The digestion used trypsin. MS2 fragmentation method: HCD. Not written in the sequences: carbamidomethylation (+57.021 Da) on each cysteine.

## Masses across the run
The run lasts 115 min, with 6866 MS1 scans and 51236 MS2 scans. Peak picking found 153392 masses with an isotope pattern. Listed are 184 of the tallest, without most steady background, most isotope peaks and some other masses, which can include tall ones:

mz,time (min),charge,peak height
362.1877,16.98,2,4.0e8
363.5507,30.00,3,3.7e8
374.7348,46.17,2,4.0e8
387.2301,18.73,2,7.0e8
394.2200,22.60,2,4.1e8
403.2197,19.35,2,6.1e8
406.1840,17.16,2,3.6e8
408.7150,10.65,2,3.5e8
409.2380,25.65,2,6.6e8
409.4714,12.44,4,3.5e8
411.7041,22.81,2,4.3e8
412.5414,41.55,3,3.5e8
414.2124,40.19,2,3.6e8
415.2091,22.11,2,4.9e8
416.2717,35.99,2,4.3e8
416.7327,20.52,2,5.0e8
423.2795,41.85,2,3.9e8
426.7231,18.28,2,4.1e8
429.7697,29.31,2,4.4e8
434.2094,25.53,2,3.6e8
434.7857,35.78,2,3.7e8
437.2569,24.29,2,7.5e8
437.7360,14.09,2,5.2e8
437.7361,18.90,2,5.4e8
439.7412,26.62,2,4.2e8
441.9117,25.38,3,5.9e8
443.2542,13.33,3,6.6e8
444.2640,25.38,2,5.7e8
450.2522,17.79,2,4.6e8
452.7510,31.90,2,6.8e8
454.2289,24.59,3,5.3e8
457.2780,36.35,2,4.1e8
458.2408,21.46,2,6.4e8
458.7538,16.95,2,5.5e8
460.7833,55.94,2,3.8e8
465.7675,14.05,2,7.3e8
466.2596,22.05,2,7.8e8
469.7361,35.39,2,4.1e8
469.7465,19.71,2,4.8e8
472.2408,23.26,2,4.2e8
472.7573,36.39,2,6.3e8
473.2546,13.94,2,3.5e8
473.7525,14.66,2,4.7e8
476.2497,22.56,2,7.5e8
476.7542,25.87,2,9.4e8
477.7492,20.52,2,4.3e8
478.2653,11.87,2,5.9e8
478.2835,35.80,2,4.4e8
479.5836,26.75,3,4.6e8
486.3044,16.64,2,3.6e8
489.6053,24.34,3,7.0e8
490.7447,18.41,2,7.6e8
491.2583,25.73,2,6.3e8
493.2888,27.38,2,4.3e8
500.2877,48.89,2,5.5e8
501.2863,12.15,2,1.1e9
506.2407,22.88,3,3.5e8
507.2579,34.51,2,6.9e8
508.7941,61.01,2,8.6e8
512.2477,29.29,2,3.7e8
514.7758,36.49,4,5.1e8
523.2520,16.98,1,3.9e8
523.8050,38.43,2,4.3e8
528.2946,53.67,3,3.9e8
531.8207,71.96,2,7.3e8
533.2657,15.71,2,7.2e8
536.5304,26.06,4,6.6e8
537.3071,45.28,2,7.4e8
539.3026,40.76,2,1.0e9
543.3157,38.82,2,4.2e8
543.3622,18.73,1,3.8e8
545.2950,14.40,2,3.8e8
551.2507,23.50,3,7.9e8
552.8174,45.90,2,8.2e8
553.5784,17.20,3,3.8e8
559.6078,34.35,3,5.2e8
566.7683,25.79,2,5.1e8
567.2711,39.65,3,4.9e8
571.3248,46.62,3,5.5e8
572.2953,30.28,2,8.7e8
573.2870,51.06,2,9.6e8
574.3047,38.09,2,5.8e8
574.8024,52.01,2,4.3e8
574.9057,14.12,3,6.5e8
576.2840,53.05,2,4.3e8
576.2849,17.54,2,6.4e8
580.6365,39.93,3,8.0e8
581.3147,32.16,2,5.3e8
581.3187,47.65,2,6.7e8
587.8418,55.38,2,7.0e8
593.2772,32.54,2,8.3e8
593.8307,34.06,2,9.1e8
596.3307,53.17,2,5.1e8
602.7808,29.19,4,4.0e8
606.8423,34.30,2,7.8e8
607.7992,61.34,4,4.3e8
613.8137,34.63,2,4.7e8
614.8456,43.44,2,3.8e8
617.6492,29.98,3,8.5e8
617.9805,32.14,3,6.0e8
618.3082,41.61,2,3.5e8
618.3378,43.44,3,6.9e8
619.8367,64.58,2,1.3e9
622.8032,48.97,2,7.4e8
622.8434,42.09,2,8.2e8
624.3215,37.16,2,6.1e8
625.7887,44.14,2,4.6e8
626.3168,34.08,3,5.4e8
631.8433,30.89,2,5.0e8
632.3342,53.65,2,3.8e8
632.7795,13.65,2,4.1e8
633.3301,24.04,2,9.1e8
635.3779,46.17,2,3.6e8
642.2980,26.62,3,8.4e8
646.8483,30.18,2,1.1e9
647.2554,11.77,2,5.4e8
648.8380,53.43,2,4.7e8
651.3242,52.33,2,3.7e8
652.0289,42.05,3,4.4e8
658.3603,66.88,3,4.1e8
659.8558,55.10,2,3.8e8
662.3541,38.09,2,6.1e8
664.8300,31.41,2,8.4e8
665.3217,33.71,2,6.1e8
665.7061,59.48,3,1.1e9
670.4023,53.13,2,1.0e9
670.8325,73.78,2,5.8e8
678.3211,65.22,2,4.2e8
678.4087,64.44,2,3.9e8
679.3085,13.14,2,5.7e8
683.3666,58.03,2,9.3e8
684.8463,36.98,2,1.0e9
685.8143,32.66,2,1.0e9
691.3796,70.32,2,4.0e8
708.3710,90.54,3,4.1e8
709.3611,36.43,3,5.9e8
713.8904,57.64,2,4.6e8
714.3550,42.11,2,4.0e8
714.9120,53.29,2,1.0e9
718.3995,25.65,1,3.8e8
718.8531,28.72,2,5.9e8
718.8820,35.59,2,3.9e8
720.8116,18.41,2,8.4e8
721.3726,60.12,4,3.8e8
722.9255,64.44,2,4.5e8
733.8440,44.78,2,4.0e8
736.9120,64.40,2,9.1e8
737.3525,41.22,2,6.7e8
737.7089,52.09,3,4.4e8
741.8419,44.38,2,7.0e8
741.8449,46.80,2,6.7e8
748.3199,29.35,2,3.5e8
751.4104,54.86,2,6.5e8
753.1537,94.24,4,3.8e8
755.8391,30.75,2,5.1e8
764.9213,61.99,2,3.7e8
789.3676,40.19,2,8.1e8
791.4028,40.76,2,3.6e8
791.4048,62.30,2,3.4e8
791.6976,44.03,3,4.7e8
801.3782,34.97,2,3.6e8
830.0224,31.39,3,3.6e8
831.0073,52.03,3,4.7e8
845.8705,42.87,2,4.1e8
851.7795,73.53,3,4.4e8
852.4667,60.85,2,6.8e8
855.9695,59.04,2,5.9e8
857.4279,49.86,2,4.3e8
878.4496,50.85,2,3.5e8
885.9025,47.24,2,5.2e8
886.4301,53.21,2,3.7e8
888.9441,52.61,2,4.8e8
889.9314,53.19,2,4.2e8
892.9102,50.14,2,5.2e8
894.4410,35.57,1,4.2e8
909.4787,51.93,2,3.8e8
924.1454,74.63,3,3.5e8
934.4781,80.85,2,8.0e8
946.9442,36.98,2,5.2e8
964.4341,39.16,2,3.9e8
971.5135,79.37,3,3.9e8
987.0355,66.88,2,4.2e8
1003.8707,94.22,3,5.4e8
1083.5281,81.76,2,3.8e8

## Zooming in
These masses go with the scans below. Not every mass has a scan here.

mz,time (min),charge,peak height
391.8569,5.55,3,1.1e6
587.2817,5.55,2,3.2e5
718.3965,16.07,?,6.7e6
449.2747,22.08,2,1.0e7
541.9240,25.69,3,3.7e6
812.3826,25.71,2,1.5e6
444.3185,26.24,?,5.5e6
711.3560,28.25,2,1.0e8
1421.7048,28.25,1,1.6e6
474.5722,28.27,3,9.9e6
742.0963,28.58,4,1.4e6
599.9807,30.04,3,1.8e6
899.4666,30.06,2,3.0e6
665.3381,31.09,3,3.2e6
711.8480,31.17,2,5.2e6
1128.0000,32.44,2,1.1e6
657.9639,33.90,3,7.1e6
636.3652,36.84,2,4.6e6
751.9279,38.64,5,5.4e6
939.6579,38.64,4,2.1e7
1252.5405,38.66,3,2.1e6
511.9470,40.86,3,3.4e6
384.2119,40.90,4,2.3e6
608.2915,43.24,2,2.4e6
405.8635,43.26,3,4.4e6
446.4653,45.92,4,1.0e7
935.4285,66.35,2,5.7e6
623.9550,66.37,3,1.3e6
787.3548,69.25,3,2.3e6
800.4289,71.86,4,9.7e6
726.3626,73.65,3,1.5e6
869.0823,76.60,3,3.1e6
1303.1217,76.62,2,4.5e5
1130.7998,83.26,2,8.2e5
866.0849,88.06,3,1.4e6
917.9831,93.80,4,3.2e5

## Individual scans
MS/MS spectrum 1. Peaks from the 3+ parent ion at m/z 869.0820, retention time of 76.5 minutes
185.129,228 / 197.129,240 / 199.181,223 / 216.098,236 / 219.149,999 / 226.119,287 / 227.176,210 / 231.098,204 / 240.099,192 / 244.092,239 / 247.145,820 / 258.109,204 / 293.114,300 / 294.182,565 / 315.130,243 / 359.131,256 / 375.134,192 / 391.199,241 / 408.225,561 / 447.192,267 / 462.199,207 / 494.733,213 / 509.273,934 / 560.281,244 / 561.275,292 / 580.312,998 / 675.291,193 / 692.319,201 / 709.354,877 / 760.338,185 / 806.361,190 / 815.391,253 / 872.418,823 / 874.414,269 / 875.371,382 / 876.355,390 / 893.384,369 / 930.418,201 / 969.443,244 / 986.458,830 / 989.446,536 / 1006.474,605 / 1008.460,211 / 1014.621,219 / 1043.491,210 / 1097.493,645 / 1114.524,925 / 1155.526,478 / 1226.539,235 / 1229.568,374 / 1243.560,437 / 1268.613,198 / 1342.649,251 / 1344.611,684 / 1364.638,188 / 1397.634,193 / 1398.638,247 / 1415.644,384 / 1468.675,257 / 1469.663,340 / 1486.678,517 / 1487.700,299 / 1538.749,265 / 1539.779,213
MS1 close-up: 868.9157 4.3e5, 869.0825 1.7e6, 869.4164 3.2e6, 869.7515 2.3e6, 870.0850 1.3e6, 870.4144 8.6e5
Peptide matches:
#1 VFANEMNSLIAATEQNYEATNFK - 99%
Peak assignments: int. IA at 185.129, int. LI-CO at 199.181, int. TN at 216.098, a2 at 219.149, int. LI at 227.176, int. TE at 231.098, int. EQ-H2O at 240.099, int. NE at 244.092, b2 at 247.145, int. EQ at 258.109, int. YE at 293.114, y2 at 294.182, int. ANE at 315.130, int. NEM at 375.134, y3-NH3 at 391.199, y3 at 408.225, int. FANE at 462.199, y4 at 509.273, b5 at 561.275, y5 at 580.312, b6-NH3 at 675.291, y6 at 709.354, b7 at 806.361, y7 at 872.418, b8-H2O at 875.371, b8-NH3 at 876.355, b8 at 893.384, y8-NH3 at 969.443, y8 at 986.458, b9-NH3 at 989.446, b9 at 1006.474, y9-NH3 at 1097.493, y9 at 1114.524, y10-NH3 at 1226.539, y10 at 1243.560, y11 at 1344.611, y12-H2O at 1397.634, y12-NH3 at 1398.638, y12 at 1415.644, y13-H2O at 1468.675, y13-NH3 at 1469.663, y13 at 1486.678

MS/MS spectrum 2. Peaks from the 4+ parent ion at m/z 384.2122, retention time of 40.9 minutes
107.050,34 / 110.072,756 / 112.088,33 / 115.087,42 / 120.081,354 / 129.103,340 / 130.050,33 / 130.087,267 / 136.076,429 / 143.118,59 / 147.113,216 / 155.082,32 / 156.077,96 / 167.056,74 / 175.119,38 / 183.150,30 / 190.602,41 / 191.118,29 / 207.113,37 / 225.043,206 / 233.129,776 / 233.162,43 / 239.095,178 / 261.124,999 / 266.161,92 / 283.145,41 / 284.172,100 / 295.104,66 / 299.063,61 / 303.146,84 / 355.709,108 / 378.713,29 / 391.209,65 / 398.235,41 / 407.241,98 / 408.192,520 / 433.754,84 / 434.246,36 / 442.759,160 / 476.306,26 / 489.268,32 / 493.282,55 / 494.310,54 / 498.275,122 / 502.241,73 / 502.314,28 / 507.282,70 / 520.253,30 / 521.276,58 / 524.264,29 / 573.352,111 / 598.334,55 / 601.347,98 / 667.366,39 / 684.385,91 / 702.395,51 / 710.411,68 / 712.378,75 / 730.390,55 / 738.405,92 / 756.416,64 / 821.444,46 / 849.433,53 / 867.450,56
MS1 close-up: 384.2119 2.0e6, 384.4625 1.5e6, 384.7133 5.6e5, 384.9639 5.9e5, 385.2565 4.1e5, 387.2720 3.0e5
Peptide matches:
#1 PYFLEAYRPLHK - 99%
Peak assignments: immonium H at 110.072, immonium R-NH3 at 112.088, immonium F at 120.081, y1-H2O at 129.103, y1-NH3 at 130.087, immonium Y at 136.076, y1 at 147.113, a2 at 233.129, b2 at 261.124, y2-H2O at 266.161, y2 at 284.172, int. AYR at 391.209, y6++ at 407.241, b3 at 408.192, y7-NH3++ at 434.246, y7++ at 442.759, a4 at 493.282, y4 at 494.310, y8-H2O++ at 498.275, y8++ at 507.282, int. EAYR at 520.253, b4 at 521.276

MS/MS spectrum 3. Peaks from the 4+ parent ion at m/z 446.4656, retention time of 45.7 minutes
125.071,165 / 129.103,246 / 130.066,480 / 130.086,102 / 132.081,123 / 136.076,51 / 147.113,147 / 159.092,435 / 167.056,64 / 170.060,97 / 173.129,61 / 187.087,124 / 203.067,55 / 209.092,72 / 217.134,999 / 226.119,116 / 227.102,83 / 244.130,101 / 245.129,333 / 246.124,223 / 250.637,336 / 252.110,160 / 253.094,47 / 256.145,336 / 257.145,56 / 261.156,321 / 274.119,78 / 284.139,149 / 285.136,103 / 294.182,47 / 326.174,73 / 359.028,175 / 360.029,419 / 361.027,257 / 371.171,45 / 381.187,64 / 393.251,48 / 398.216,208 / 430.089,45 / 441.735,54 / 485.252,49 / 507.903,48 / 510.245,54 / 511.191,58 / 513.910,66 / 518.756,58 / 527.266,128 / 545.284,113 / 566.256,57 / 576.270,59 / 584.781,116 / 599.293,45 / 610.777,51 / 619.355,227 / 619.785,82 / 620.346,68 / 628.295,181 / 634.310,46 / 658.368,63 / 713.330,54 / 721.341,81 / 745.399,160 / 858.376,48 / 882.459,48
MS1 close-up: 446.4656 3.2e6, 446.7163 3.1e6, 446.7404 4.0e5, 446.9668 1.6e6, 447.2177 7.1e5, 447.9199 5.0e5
Peptide matches:
#1 PFPWSDGNHSLFHNK - 99%
Peak assignments: y1-H2O at 129.103, y1-NH3 at 130.086, y1 at 147.113, immonium W at 159.092, int. SD at 203.067, a2 at 217.134, y2-NH3 at 244.130, b2 at 245.129, int. WS-CO at 246.124, int. NH at 252.110, int. PW-CO at 256.145, y2 at 261.156, int. WS at 274.119, int. PW at 284.139, int. FH at 285.136, int. PWS at 371.171, y3-NH3 at 381.187, y3 at 398.216, y7++ at 441.735, int. HSLF at 485.252, y9-NH3++ at 518.756, y9++ at 527.266, y4 at 545.284, y10-NH3++ at 576.270, y10++ at 584.781, b11-H2O++ at 610.777, b11++ at 619.785, y11++ at 628.295, y5 at 658.368, y12++ at 721.341, y6 at 745.399, y7 at 882.459

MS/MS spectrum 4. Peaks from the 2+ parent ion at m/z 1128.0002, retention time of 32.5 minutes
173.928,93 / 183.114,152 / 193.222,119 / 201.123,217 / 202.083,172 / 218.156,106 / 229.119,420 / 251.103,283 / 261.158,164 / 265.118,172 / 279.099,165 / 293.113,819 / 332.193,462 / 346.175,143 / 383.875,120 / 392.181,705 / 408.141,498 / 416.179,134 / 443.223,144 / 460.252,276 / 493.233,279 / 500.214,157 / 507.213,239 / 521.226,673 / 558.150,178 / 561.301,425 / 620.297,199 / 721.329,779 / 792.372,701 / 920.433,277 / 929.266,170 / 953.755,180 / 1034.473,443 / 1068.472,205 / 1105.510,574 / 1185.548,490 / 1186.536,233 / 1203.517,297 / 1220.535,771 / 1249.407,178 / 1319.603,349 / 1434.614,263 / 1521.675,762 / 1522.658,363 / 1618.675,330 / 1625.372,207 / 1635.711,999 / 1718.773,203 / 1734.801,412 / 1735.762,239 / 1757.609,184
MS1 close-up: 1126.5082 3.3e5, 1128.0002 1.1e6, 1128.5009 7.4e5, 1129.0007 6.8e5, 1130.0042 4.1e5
Peptide matches:
#1 LDYEVNSDVDANQACTQANK - 99%
Peak assignments: a2 at 201.123, int. NS at 202.083, b2 at 229.119, int. DY-CO at 251.103, y2 at 261.158, int. YE-CO at 265.118, int. DY at 279.099, int. YE at 293.113, y3 at 332.193, b3 at 392.181, int. DYE at 408.141, int. VNSD at 416.179, y4-NH3 at 443.223, y4 at 460.252, a4 at 493.233, int. DYEV at 507.213, b4 at 521.226, y5 at 561.301, b5 at 620.297, y6 at 721.329, y7 at 792.372, y8 at 920.433, y9 at 1034.473, y10 at 1105.510, b11-H2O at 1203.517, y11 at 1220.535, y12 at 1319.603, y13 at 1434.614, y14 at 1521.675, y15-NH3 at 1618.675, y15 at 1635.711, y16 at 1734.801

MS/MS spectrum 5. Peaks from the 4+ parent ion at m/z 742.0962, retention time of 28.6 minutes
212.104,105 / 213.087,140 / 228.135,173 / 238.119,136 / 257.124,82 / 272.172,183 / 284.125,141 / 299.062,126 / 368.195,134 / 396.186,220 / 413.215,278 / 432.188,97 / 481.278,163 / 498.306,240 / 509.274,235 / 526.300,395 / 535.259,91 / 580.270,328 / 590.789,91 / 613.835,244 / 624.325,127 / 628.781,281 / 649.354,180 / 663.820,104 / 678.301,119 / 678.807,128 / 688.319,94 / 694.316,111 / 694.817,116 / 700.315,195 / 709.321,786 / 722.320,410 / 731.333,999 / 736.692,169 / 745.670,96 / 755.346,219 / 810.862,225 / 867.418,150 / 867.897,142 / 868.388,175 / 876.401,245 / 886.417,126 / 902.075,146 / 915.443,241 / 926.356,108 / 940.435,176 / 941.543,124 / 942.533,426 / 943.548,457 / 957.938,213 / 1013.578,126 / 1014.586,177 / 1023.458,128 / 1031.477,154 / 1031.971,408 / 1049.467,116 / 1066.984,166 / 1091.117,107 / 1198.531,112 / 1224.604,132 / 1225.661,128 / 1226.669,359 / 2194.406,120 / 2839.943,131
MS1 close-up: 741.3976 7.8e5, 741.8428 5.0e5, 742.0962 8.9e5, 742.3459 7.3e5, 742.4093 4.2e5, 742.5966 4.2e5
Peptide matches:
#1 VQQQSGGFAFYNQQSNHQYQQSHPR via the M+1 peak - 90%
Peak assignments: b2 at 228.135, y2 at 272.172, y9++ at 590.789, y5 at 624.325, y12++ at 755.346, y13-NH3++ at 810.862, y14-NH3++ at 867.897, y14++ at 876.401, b9-NH3 at 886.417, y7 at 915.443, y15++ at 957.938, y16++ at 1031.477, y16++ iso1 at 1031.971, y17++ at 1066.984

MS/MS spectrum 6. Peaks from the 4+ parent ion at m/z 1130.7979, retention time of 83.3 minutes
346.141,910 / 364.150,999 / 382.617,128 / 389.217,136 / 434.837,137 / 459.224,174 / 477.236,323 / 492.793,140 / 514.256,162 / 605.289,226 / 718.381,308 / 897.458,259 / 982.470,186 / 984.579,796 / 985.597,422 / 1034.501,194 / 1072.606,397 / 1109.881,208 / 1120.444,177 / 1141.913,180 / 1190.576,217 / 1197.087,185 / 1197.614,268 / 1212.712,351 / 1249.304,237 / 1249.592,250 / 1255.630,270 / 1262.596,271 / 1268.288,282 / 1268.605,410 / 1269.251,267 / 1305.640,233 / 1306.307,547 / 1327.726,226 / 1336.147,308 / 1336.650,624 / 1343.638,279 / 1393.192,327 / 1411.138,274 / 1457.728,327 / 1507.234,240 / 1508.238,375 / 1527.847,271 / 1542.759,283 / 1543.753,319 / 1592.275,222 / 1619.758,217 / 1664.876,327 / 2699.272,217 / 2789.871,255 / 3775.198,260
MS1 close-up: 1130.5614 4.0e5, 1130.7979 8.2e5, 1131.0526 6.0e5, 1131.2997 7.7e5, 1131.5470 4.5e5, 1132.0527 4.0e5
Peptide matches:
#1 DTFLQLGCGNSELATQLYDNGFHCIHSIDVEPSVIATQIR via the M+1 peak - 45%
#2 DTFLQLGCGN[Deamidated]SELATQLYDNGFHCIHSIDVEPSVIATQIR - 30%
#3 DTFLQLGCGNSELATQLYDN[Deamidated]GFHCIHSIDVEPSVIATQIR - 10%
A deamidated peptide is hard to tell from a heavier isotope of the unmodified one.
Peak assignments (first sequence): b3-H2O at 346.141, b3 at 364.150, int. FLQ at 389.217, b4-H2O at 459.224, b4 at 477.236, y9++ at 492.793, b5 at 605.289, b6 at 718.381, y9 at 984.579, y21++ at 1197.087, y11 at 1212.712, y35+++ at 1305.640, y12 at 1327.726, y23++ at 1336.147, y23++ iso1 at 1336.650, y26++ at 1507.234, y14 at 1527.847, y27++ at 1542.759, y15 at 1664.876

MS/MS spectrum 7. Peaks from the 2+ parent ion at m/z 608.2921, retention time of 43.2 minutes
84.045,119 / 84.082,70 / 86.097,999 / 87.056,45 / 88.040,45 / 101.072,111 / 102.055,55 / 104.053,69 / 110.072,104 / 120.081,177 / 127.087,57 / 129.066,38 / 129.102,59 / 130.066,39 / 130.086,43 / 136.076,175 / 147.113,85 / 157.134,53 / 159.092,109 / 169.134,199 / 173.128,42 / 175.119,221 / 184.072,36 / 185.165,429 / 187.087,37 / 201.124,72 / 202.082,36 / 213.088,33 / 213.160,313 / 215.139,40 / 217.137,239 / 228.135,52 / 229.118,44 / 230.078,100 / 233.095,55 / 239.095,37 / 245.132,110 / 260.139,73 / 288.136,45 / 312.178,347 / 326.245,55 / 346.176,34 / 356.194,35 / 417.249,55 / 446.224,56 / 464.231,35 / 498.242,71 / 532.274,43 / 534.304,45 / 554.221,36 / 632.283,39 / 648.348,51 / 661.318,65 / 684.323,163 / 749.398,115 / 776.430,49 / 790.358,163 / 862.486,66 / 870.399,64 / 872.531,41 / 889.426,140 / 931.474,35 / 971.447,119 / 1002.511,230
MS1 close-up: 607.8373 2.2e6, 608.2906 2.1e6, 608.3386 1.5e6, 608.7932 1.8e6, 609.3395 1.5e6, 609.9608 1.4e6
Peptide matches:
#1 IMTWWADHR - 99%
Peak assignments: immonium L/I at 86.097, immonium D at 88.040, immonium M at 104.053, immonium H at 110.072, immonium W at 159.092, y1 at 175.119, a2 at 217.137, b2 at 245.132, y2 at 312.178, b3 at 346.176, y4 at 498.242, y5 at 684.323, y6 at 870.399, y7 at 971.447
Probable second peptide in the scan: IVLVEEDLER (2+, m/z 607.84): b2 at 213.160, b3 at 326.245, y3 at 417.249, y4 at 532.274, y5 at 661.318, y6 at 790.358, y7 at 889.426, y8 at 1002.511

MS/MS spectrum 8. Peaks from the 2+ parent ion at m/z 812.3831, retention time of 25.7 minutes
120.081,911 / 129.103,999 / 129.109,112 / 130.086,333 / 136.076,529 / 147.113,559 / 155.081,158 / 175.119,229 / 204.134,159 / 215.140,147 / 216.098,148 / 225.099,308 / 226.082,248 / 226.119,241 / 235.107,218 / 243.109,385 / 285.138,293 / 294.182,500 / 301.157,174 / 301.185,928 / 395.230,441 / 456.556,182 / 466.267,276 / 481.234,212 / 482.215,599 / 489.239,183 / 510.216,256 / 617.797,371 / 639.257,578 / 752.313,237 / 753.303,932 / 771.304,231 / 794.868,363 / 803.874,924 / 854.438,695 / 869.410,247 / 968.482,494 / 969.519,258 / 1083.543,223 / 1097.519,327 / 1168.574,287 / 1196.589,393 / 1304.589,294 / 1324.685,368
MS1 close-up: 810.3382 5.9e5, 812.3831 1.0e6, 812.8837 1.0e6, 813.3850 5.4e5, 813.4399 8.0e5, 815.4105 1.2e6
Peptide matches:
#1 QNFHENPQYATFK - 99%
Peak assignments: immonium F at 120.081, y1-H2O at 129.103, y1-NH3 at 130.086, immonium Y at 136.076, y1 at 147.113, b2-H2O at 225.099, b2-NH3 at 226.082, int. PQ at 226.119, int. YA at 235.107, b2 at 243.109, y2 at 294.182, y3 at 395.230, y4 at 466.267, b4-NH3 at 510.216, y10++ at 617.797, b5-NH3 at 639.257, b6-H2O at 752.313, b6-NH3 at 753.303, precursor-NH3++ at 803.874, y7 at 854.438, y8 at 968.482, y9 at 1097.519

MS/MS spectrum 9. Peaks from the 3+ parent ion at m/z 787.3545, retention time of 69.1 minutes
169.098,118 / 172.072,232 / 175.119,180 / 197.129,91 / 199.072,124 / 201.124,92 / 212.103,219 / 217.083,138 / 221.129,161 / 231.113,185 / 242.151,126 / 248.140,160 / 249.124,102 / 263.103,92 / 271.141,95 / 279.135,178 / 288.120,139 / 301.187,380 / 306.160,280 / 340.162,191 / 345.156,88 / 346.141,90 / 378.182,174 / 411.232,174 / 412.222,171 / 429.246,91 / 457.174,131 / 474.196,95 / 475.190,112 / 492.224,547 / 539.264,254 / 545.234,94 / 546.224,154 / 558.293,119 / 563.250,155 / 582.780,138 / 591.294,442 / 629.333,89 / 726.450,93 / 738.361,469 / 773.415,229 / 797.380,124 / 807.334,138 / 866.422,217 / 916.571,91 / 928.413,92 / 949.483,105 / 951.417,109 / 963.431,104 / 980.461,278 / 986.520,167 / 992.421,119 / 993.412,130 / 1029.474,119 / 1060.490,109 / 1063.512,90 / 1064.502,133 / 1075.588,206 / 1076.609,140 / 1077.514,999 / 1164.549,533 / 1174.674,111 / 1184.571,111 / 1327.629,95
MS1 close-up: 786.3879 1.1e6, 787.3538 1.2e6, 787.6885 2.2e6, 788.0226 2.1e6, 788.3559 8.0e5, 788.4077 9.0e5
Peptide matches:
#1 QFSEAFDQGWSPNQFVGEMR - 99%
Peak assignments: y1 at 175.119, int. SE-H2O at 199.072, int. PN at 212.103, int. SE at 217.083, a2 at 248.140, int. FD at 263.103, int. SEA at 288.120, y2 at 306.160, int. PNQ at 340.162, b3-H2O at 345.156, b3-NH3 at 346.141, b4-H2O at 474.196, y4 at 492.224, y9++ at 539.264, b5-H2O at 545.234, b5-NH3 at 546.224, b5 at 563.250, y10++ at 582.780, y5 at 591.294, y6 at 738.361, b7-H2O at 807.334, y7 at 866.422, y8-NH3 at 963.431, y8 at 980.461, b9-H2O at 992.421, y9-NH3 at 1060.490, y9 at 1077.514, y10 at 1164.549

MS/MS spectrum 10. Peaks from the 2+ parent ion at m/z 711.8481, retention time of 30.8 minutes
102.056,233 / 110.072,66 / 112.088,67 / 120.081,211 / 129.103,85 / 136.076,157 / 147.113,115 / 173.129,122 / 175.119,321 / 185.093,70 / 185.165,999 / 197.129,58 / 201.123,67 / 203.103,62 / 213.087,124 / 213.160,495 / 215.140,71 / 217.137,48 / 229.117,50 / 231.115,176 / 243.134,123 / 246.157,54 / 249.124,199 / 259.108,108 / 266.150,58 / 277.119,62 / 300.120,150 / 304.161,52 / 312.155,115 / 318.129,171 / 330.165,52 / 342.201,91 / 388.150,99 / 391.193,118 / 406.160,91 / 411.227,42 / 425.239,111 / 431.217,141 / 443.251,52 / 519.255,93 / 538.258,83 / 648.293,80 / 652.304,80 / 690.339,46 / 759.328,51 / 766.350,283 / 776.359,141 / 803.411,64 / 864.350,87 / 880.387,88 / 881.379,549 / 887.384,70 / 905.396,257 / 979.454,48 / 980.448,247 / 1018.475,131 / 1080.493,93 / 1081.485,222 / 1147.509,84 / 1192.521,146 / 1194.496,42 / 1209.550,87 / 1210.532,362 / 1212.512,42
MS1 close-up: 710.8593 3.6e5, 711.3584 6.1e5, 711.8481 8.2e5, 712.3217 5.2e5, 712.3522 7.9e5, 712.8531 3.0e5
Peptide matches:
#1 LVETVN[Deamidated]NNFSER - 95%
Peak assignments: immonium E at 102.056, immonium R-NH3 at 112.088, immonium F at 120.081, int. TV-CO at 173.129, y1 at 175.119, a2 at 185.165, int. TV at 201.123, b2 at 213.160, int. VE at 229.117, y2 at 304.161, int. VET-H2O at 312.155, int. VET at 330.165, b3 at 342.201, y3 at 391.193, b4-H2O at 425.239, b4 at 443.251, y4 at 538.258, y5 at 652.304, y6 at 766.350, y7-NH3 at 864.350, y7 at 881.379, y8 at 980.448, y9 at 1081.485, y10-H2O at 1192.521, y10 at 1210.532

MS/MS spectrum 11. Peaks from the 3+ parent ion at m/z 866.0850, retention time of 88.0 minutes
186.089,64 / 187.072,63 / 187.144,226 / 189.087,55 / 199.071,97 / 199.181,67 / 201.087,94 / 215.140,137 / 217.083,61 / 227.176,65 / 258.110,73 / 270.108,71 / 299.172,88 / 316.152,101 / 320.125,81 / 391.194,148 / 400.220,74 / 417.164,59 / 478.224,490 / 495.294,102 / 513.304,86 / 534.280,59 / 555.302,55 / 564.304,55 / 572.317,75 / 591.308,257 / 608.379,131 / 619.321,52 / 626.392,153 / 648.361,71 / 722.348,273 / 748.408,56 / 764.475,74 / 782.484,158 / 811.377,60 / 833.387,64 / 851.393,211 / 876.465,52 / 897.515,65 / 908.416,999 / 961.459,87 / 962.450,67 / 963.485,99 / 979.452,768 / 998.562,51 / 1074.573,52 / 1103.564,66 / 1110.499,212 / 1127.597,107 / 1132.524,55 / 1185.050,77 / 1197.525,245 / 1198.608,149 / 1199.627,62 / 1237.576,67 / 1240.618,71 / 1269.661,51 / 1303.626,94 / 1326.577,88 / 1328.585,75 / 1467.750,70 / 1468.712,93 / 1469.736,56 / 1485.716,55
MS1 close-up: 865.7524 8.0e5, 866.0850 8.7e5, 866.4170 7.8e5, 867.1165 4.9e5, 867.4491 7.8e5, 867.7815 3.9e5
Peptide matches:
#1 TLGQLLGVDTEAAESMAGEMISSER via the M+1 peak - 99%
Peak assignments: int. GQ at 186.089, int. GE at 187.072, a2 at 187.144, int. DT-CO at 189.087, int. DT-H2O at 199.071, int. LL-CO at 199.181, int. EA at 201.087, b2 at 215.140, int. DT at 217.083, int. LL at 227.176, int. AGE at 258.110, int. LGQ at 299.172, int. VDT at 316.152, y3 at 391.194, b4 at 400.220, int. DTEA at 417.164, y4 at 478.224, b5-H2O at 495.294, b5 at 513.304, y5 at 591.308, b6-H2O at 608.379, b6 at 626.392, y6 at 722.348, b8-H2O at 764.475, b8 at 782.484, y7-H2O at 833.387, y7 at 851.393, b9 at 897.515, y8 at 908.416, y9-H2O at 961.459, y9 at 979.452, b10 at 998.562, y10 at 1110.499, b11 at 1127.597, y11 at 1197.525, b12 at 1198.608, b13 at 1269.661, y12 at 1326.577, b15-H2O at 1467.750, b15-NH3 at 1468.712, b15 at 1485.716

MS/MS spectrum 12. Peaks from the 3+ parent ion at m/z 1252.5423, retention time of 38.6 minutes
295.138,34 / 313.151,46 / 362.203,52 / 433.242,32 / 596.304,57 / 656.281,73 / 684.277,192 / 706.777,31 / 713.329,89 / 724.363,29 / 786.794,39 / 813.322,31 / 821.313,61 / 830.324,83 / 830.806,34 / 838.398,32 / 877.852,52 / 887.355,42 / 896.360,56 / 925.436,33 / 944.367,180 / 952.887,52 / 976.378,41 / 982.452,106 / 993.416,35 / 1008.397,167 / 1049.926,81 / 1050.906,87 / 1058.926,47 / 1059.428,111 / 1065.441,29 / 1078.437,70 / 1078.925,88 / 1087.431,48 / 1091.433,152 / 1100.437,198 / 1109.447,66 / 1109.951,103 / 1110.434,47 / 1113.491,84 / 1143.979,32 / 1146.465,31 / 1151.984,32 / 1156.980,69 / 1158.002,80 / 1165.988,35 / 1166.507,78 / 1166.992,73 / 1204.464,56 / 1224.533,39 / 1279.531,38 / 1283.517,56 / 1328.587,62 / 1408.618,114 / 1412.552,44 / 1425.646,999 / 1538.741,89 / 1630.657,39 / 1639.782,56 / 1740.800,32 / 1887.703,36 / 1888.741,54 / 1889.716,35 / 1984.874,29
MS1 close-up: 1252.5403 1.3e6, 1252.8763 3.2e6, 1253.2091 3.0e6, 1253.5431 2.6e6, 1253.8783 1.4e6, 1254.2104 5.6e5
Peptide matches:
#1 MVDSNHPDYSHECSIDQTTIPSQMGSNQYASQK - 99%
Peak assignments: int. PSQ-H2O at 295.138, int. PSQ at 313.151, y3 at 362.203, y4 at 433.242, y5 at 596.304, y12-NH3++ at 656.281, b6 at 684.277, b12++ at 706.777, y13++ at 713.329, y6 at 724.363, b13++ at 786.794, b14-H2O++ at 821.313, b14++ at 830.324, y7 at 838.398, b15-H2O++ at 877.852, b8 at 896.360, y8 at 925.436, b16++ at 944.367, y9 at 982.452, b17++ at 1008.397, b18-H2O++ at 1049.926, b18++ at 1058.926, b9 at 1059.428, b19-H2O++ at 1100.437, b19++ at 1109.447, b19++ iso1 at 1109.951, y10 at 1113.491, b10 at 1146.465, b20-H2O++ at 1156.980, b20++ at 1165.988, y11-NH3 at 1224.533, b11 at 1283.517, y12 at 1328.587, y13-NH3 at 1408.618, b12 at 1412.552, y13 at 1425.646, y14 at 1538.741, y15 at 1639.782, y16 at 1740.800, b16 at 1887.703

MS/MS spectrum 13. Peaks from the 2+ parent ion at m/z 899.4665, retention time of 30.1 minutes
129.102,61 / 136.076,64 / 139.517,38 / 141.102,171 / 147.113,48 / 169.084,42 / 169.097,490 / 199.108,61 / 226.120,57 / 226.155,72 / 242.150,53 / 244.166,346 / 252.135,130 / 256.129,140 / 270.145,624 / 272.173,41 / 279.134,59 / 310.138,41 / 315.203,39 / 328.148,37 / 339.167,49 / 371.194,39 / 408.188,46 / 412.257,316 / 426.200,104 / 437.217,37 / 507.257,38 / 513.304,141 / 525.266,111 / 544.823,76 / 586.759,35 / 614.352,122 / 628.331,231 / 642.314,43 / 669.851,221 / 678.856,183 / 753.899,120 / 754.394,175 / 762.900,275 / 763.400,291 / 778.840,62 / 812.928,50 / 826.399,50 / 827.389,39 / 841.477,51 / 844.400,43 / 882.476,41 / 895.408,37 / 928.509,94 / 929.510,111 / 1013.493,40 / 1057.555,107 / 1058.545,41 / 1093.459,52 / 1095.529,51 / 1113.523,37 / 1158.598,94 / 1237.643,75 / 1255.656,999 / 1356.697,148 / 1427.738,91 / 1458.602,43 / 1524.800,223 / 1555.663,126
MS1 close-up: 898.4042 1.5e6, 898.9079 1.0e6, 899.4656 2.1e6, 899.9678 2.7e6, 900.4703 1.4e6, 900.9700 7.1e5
Peptide matches:
#1 SSVPATPTESNLTTPAPK - 99%
Peak assignments: y1-H2O at 129.102, int. PA-CO at 141.102, y1 at 147.113, int. PA at 169.097, int. TP at 199.108, y2-H2O at 226.155, y2 at 244.166, int. PAT-H2O at 252.135, b3-H2O at 256.129, int. PAT at 270.145, int. PTE-H2O at 310.138, y3 at 315.203, int. PTE at 328.148, b4 at 371.194, y4 at 412.257, y5 at 513.304, b6-H2O at 525.266, y6 at 614.352, y12++ at 628.331, int. PTESNL at 642.314, y13-H2O++ at 669.851, y13++ at 678.856, y15-H2O++ at 753.899, y15-NH3++ at 754.394, y15++ at 762.900, y15++ iso1 at 763.400, y8 at 841.477, y9 at 928.509, y9 iso1 at 929.510, y10 at 1057.555, y11 at 1158.598, y12-H2O at 1237.643, y12 at 1255.656, y13 at 1356.697, y14 at 1427.738, y15 at 1524.800

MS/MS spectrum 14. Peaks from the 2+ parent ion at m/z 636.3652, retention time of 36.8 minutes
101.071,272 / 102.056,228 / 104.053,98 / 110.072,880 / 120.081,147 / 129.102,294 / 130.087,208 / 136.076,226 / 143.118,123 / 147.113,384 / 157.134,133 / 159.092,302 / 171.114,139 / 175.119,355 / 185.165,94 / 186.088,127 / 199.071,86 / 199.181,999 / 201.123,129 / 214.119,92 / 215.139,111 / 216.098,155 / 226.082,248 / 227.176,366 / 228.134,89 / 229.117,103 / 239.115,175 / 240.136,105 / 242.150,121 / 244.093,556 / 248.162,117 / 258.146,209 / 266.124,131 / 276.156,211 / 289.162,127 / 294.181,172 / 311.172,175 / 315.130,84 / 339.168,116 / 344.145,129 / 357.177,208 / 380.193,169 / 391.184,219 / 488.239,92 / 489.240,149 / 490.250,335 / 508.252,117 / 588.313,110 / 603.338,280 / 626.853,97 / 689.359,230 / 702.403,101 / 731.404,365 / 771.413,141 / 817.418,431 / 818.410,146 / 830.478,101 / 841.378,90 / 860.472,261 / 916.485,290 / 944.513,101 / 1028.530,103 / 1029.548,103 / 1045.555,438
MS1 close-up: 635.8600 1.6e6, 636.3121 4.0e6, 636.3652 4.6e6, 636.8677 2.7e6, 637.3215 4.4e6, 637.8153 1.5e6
Peptide matches:
#1 LLGQGTVIVDEK - 99%
Peak assignments: immonium Q at 101.071, immonium E at 102.056, y1-H2O at 129.102, y1-NH3 at 130.087, y1 at 147.113, a2 at 199.181, b2 at 227.176, y2-H2O at 258.146, y2 at 276.156, int. VDE at 344.145, y3 at 391.184, y4 at 490.250, y5 at 603.338, y6 at 702.403, y8 at 860.472, y10-NH3 at 1028.530, y10 at 1045.555

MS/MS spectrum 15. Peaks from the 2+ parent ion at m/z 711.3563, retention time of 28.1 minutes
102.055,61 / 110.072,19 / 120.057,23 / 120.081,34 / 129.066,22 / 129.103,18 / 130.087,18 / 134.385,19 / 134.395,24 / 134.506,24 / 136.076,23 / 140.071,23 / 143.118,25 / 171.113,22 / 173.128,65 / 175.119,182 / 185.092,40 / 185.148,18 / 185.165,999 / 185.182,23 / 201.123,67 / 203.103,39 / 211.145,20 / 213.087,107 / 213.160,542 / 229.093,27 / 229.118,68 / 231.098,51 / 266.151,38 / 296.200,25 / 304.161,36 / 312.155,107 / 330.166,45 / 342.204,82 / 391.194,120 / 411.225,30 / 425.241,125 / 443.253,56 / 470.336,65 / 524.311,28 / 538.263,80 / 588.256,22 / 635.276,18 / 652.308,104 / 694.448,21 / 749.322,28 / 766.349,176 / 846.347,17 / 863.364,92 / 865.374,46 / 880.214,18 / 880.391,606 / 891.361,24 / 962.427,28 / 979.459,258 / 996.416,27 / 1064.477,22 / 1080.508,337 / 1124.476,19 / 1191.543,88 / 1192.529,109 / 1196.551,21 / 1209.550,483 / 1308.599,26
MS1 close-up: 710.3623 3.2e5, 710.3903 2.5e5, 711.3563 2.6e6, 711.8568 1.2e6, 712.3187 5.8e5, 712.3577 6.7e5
Against scan 10, the neutral mass is about 0.98 Da lighter. The peaks in common include that scan's b3, b4, y1, y2, y3, y4, y5 and y6. Shifted by that mass: that scan's y7 to 880.391, y8 to 979.459, y9 to 1080.508, y10 to 1209.550.
Peptide matches:
#1 LVETVNNNFSER - 99%
Peak assignments: immonium E at 102.055, immonium F at 120.081, int. TV-CO at 173.128, y1 at 175.119, a2 at 185.165, int. TV at 201.123, int. ET-CO at 203.103, int. ET-H2O at 213.087, b2 at 213.160, int. NN at 229.093, int. VE at 229.118, int. ET at 231.098, y2 at 304.161, int. VET-H2O at 312.155, int. VET at 330.166, b3 at 342.204, y3 at 391.194, b4-H2O at 425.241, b4 at 443.253, b5-H2O at 524.311, y4 at 538.263, y5-NH3 at 635.276, y5 at 652.308, y6-NH3 at 749.322, y6 at 766.349, y7-NH3 at 863.364, y7 at 880.391, y8-NH3 at 962.427, y8 at 979.459, y9 at 1080.508, y10-H2O at 1191.543, y10-NH3 at 1192.529, y10 at 1209.550

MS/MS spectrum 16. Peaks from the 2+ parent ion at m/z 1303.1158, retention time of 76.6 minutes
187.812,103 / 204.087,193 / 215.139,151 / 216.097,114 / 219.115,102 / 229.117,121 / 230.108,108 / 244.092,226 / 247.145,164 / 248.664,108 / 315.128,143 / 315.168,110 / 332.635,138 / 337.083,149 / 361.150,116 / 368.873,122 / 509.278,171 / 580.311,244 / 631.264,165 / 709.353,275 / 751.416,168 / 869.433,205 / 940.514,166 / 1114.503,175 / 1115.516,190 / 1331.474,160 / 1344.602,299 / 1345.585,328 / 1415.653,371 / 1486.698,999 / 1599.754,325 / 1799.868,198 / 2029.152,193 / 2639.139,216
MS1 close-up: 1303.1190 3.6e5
Same neutral mass as scan 1, at another charge and at about the same time. Shared peaks include scan 1's b2, y4, y5, y6, y9, y11, y12 and y13.
Peptide matches:
#1 VFANEMNSLIAATEQNYEATNFK - 90%
Peak assignments: int. TN at 216.097, int. FA at 219.115, int. NE at 244.092, b2 at 247.145, int. NSL at 315.168, y4 at 509.278, y5 at 580.311, y6 at 709.353, y9 at 1114.503, y9 iso1 at 1115.516, y11 at 1344.602, y12 at 1415.653, y13 at 1486.698, y14 at 1599.754, y16 at 1799.868

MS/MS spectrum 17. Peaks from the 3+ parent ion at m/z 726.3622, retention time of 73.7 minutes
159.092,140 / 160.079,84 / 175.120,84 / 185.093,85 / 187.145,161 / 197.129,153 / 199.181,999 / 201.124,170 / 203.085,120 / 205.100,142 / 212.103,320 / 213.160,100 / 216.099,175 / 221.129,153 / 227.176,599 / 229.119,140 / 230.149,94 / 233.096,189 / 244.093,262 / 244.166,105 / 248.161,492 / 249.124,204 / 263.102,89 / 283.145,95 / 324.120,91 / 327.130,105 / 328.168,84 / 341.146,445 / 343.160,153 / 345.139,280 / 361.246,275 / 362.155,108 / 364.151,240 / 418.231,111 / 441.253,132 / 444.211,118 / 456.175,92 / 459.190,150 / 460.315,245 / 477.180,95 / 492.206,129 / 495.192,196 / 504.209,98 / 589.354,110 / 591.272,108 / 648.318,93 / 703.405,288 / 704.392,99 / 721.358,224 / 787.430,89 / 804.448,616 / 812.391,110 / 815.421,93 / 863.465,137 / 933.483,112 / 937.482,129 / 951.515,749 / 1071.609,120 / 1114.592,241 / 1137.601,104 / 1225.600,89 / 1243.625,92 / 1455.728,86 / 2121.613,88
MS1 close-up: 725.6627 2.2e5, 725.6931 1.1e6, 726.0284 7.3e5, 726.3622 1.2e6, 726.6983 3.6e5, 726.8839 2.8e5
Peptide matches:
#1 IIMTFDPNEYFTNEVITK via the M+2 peak - 90%
#2 IIMTFDPN[Deamidated]EYFTNEVITK via the M+1 peak - 10%
A deamidated peptide is hard to tell from a heavier isotope of the unmodified one.
Peak assignments (first sequence): a2 at 199.181, int. EV-CO at 201.124, int. MT-CO at 205.100, int. PN at 212.103, int. VI at 213.160, int. TN at 216.099, int. TF-CO at 221.129, b2 at 227.176, int. EV at 229.119, y2-H2O at 230.149, int. MT at 233.096, int. NE at 244.093, y2 at 248.161, int. TF at 249.124, int. FD at 263.102, int. DPN at 327.130, int. PNE at 341.146, int. NEV at 343.160, int. TNE at 345.139, y3 at 361.246, int. TFD at 364.151, b4-H2O at 441.253, int. TNEV at 444.211, int. DPNE at 456.175, y4 at 460.315, int. FTNE at 492.206, int. MTFD at 495.192, int. PNEY at 504.209, y5 at 589.354, y6 at 703.405, b6 at 721.358, y7-NH3 at 787.430, y7 at 804.448, y8 at 951.515, y9 at 1114.592, y10-H2O at 1225.600, y10 at 1243.625

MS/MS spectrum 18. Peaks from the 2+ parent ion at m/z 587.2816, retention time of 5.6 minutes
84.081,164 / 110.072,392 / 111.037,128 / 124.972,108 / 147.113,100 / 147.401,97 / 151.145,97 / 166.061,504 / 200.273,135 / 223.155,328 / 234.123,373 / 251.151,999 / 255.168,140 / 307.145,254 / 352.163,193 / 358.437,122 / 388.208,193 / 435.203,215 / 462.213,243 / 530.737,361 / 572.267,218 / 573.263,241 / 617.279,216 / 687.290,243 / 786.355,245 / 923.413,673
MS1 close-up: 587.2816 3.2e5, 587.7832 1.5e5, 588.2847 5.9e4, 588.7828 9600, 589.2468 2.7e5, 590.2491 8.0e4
Peptide matches:
#1 LHHVDHGACK - 99%
Peak assignments: immonium K-NH3 at 84.081, immonium H at 110.072, y1 at 147.113, a2 at 223.155, b2 at 251.151, y2 at 307.145, int. HVD at 352.163, b3 at 388.208, y4 at 435.203, y8++ at 462.213, y9++ at 530.737, y5 at 572.267, y6 at 687.290, y7 at 786.355, y8 at 923.413

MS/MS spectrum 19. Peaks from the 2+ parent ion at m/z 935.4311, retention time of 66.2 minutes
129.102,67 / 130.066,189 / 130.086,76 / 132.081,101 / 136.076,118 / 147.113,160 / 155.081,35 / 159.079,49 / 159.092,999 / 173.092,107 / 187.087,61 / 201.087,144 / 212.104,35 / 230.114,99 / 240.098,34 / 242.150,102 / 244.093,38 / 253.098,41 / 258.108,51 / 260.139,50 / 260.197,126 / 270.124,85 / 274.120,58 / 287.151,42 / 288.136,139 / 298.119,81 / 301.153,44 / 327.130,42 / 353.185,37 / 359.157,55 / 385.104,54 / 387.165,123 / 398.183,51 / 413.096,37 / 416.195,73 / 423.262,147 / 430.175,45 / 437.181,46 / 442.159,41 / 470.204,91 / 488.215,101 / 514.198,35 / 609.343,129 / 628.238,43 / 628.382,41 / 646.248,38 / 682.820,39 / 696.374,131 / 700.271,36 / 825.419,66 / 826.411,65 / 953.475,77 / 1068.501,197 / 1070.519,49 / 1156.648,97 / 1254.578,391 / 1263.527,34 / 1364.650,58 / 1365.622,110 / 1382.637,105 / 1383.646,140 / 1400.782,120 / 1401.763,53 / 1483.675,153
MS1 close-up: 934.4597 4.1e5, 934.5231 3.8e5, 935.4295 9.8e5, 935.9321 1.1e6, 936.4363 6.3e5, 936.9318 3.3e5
Peptide matches:
#1 AEWTQWDQESWYLK - 99%
Peak assignments: y1-H2O at 129.102, y1-NH3 at 130.086, immonium Y at 136.076, y1 at 147.113, immonium W at 159.092, a2 at 173.092, b2 at 201.087, int. TQ-H2O at 212.104, int. TQ at 230.114, int. QE-H2O at 240.098, int. DQ at 244.093, int. QE at 258.108, int. WT-CO at 260.139, y2 at 260.197, int. WT-H2O at 270.124, int. SW at 274.120, int. WT at 288.136, b3 at 387.165, int. WTQ-H2O at 398.183, int. WTQ at 416.195, y3 at 423.262, int. QWD at 430.175, int. SWY at 437.181, b4-H2O at 470.204, b4 at 488.215, y4 at 609.343, y10-H2O++ at 682.820, y5 at 696.374, y6 at 825.419, y7 at 953.475, y8 at 1068.501, y9 at 1254.578, y10-NH3 at 1365.622, y10 at 1382.637, y10 iso1 at 1383.646, y11 at 1483.675

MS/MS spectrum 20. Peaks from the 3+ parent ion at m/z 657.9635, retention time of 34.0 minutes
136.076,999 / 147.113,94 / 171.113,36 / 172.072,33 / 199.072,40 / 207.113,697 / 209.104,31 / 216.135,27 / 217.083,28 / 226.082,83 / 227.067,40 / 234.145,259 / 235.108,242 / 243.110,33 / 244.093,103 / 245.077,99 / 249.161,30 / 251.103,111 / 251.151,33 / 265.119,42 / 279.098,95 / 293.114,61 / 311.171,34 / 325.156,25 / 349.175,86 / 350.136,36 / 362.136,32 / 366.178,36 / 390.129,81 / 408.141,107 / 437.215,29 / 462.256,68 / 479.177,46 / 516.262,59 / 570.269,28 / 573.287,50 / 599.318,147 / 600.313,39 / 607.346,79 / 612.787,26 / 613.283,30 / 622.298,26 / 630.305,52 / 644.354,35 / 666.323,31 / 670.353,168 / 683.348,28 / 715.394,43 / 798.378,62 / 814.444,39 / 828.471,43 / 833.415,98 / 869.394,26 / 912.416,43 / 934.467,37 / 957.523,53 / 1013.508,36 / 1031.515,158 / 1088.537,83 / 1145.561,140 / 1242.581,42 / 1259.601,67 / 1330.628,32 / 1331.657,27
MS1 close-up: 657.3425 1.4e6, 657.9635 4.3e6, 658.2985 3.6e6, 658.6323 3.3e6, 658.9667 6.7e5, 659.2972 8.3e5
Peptide matches:
#1 AYEDYANGGPTYAHLDSK - 99%
Peak assignments: immonium Y at 136.076, y1 at 147.113, int. NG at 172.072, a2 at 207.113, int. AH at 209.104, y2-H2O at 216.135, int. ED-CO at 217.083, int. ED-H2O at 227.067, y2 at 234.145, b2 at 235.108, int. ANG at 243.110, int. ED at 245.077, int. DY-CO at 251.103, int. HL at 251.151, int. TY at 265.119, int. DY at 279.098, int. YE at 293.114, y3 at 349.175, int. DYA at 350.136, int. HLD at 366.178, int. YED-H2O at 390.129, int. YED at 408.141, int. AHLD at 437.215, y4 at 462.256, b4 at 479.177, y9++ at 516.262, int. PTYAH at 570.269, y11++ at 573.287, y5 at 599.318, y12++ at 630.305, y6 at 670.353, int. PTYAHL at 683.348, y7 at 833.415, y16++ at 869.394, y8 at 934.467, y9-H2O at 1013.508, y9 at 1031.515, y10 at 1088.537, y11 at 1145.561, y12-NH3 at 1242.581, y12 at 1259.601, y13 at 1330.628

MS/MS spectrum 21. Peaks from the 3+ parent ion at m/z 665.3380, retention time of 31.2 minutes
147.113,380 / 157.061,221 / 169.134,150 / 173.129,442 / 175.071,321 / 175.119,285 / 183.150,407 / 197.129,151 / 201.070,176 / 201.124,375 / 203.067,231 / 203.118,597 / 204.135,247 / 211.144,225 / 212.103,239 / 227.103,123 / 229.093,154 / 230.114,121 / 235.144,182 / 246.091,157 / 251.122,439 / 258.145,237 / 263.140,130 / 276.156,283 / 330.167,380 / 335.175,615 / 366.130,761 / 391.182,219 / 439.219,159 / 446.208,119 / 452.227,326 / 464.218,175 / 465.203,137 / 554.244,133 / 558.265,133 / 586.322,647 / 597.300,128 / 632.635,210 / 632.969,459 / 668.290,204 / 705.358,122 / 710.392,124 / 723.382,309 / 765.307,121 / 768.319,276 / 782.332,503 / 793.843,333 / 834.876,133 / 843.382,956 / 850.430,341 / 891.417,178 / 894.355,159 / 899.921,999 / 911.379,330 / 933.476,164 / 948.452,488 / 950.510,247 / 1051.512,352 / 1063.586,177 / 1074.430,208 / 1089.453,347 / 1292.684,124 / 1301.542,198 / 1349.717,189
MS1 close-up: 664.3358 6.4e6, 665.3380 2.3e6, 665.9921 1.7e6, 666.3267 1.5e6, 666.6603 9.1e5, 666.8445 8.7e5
Peptide matches: unassigned

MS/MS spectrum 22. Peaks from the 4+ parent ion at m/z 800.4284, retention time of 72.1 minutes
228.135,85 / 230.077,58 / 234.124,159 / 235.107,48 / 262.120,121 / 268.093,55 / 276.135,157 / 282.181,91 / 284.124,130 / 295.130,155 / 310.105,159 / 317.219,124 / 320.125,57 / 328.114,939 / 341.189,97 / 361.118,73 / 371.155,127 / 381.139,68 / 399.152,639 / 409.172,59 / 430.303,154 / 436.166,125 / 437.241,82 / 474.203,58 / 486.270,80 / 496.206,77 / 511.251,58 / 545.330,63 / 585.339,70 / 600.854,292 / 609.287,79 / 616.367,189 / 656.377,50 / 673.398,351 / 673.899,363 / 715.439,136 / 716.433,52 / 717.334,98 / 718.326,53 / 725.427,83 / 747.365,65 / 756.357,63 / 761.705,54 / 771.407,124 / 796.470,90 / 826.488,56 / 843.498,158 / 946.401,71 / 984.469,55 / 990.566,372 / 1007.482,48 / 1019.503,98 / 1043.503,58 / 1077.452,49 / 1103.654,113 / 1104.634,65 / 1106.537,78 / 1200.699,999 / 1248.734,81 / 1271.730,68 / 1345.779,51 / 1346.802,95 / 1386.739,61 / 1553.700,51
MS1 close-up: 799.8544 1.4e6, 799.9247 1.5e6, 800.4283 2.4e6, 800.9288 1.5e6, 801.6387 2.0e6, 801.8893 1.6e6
Peptide matches:
#1 VTVTSCVPLCHESTPLAPPLELATALVHGK via the M+1 peak - 60%
Peak assignments: b3-H2O at 282.181, y3 at 341.189, y12-NH3++ at 616.367, y13++ at 673.398, y13++ iso1 at 673.899, y7 at 725.427, b7 at 747.365, y8 at 796.470, y12 at 1248.734, y13 at 1345.779, b14-H2O at 1553.700

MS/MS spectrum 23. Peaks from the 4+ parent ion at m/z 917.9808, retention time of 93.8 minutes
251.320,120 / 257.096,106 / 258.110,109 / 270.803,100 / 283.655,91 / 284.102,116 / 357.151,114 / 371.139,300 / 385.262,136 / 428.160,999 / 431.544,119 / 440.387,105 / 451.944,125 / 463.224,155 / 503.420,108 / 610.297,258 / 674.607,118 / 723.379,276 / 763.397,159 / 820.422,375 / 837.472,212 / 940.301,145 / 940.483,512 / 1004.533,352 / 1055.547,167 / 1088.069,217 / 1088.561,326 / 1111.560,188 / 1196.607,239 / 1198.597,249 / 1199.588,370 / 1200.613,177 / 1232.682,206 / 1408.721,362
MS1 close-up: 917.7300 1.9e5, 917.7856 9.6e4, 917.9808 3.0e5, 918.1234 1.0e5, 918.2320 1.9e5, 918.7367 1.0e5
Peptide matches:
#1 VQSIHDLFPSAPTPVNAALWNPISGSMLLFSSNR via the M+2 peak - 55%
Peak assignments: y4 at 463.224, y5 at 610.297, y6 at 723.379, b8 at 940.483, y10 at 1111.560, y11 at 1198.597, y13 at 1408.721

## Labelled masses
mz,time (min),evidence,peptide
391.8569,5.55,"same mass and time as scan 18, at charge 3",LHHVDHGACK
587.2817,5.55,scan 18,LHHVDHGACK
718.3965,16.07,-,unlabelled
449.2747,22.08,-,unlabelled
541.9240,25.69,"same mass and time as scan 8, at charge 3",QNFHENPQYATFK
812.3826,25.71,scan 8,QNFHENPQYATFK
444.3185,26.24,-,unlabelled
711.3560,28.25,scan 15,LVETVNNNFSER
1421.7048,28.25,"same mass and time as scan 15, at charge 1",LVETVNNNFSER
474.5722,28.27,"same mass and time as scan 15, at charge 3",LVETVNNNFSER
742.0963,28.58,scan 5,VQQQSGGFAFYNQQSNHQYQQSHPR via the M+1 peak
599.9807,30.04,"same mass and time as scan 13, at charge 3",SSVPATPTESNLTTPAPK
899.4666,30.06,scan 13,SSVPATPTESNLTTPAPK
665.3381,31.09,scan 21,unlabelled
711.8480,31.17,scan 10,LVETVN[Deamidated]NNFSER
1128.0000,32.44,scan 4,LDYEVNSDVDANQACTQANK
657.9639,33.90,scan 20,AYEDYANGGPTYAHLDSK
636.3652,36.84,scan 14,LLGQGTVIVDEK
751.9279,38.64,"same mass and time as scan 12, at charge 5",MVDSNHPDYSHECSIDQTTIPSQMGSNQYASQK
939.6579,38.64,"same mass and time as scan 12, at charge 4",MVDSNHPDYSHECSIDQTTIPSQMGSNQYASQK
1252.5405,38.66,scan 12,MVDSNHPDYSHECSIDQTTIPSQMGSNQYASQK
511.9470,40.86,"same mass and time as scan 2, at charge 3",PYFLEAYRPLHK
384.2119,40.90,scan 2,PYFLEAYRPLHK
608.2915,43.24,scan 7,IMTWWADHR
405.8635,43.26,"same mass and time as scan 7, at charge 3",IMTWWADHR
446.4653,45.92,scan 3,PFPWSDGNHSLFHNK
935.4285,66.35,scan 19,AEWTQWDQESWYLK
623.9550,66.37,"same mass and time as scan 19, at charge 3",AEWTQWDQESWYLK
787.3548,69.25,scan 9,QFSEAFDQGWSPNQFVGEMR
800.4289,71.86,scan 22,VTVTSCVPLCHESTPLAPPLELATALVHGK via the M+1 peak (uncertain)
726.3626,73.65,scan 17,IIMTFDPNEYFTNEVITK via the M+2 peak
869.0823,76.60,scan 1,VFANEMNSLIAATEQNYEATNFK
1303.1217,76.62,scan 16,VFANEMNSLIAATEQNYEATNFK
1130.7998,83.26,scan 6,DTFLQLGCGNSELATQLYDNGFHCIHSIDVEPSVIATQIR via the M+1 peak (uncertain)
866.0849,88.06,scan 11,TLGQLLGVDTEAAESMAGEMISSER via the M+1 peak
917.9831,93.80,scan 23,VQSIHDLFPSAPTPVNAALWNPISGSMLLFSSNR via the M+2 peak (uncertain)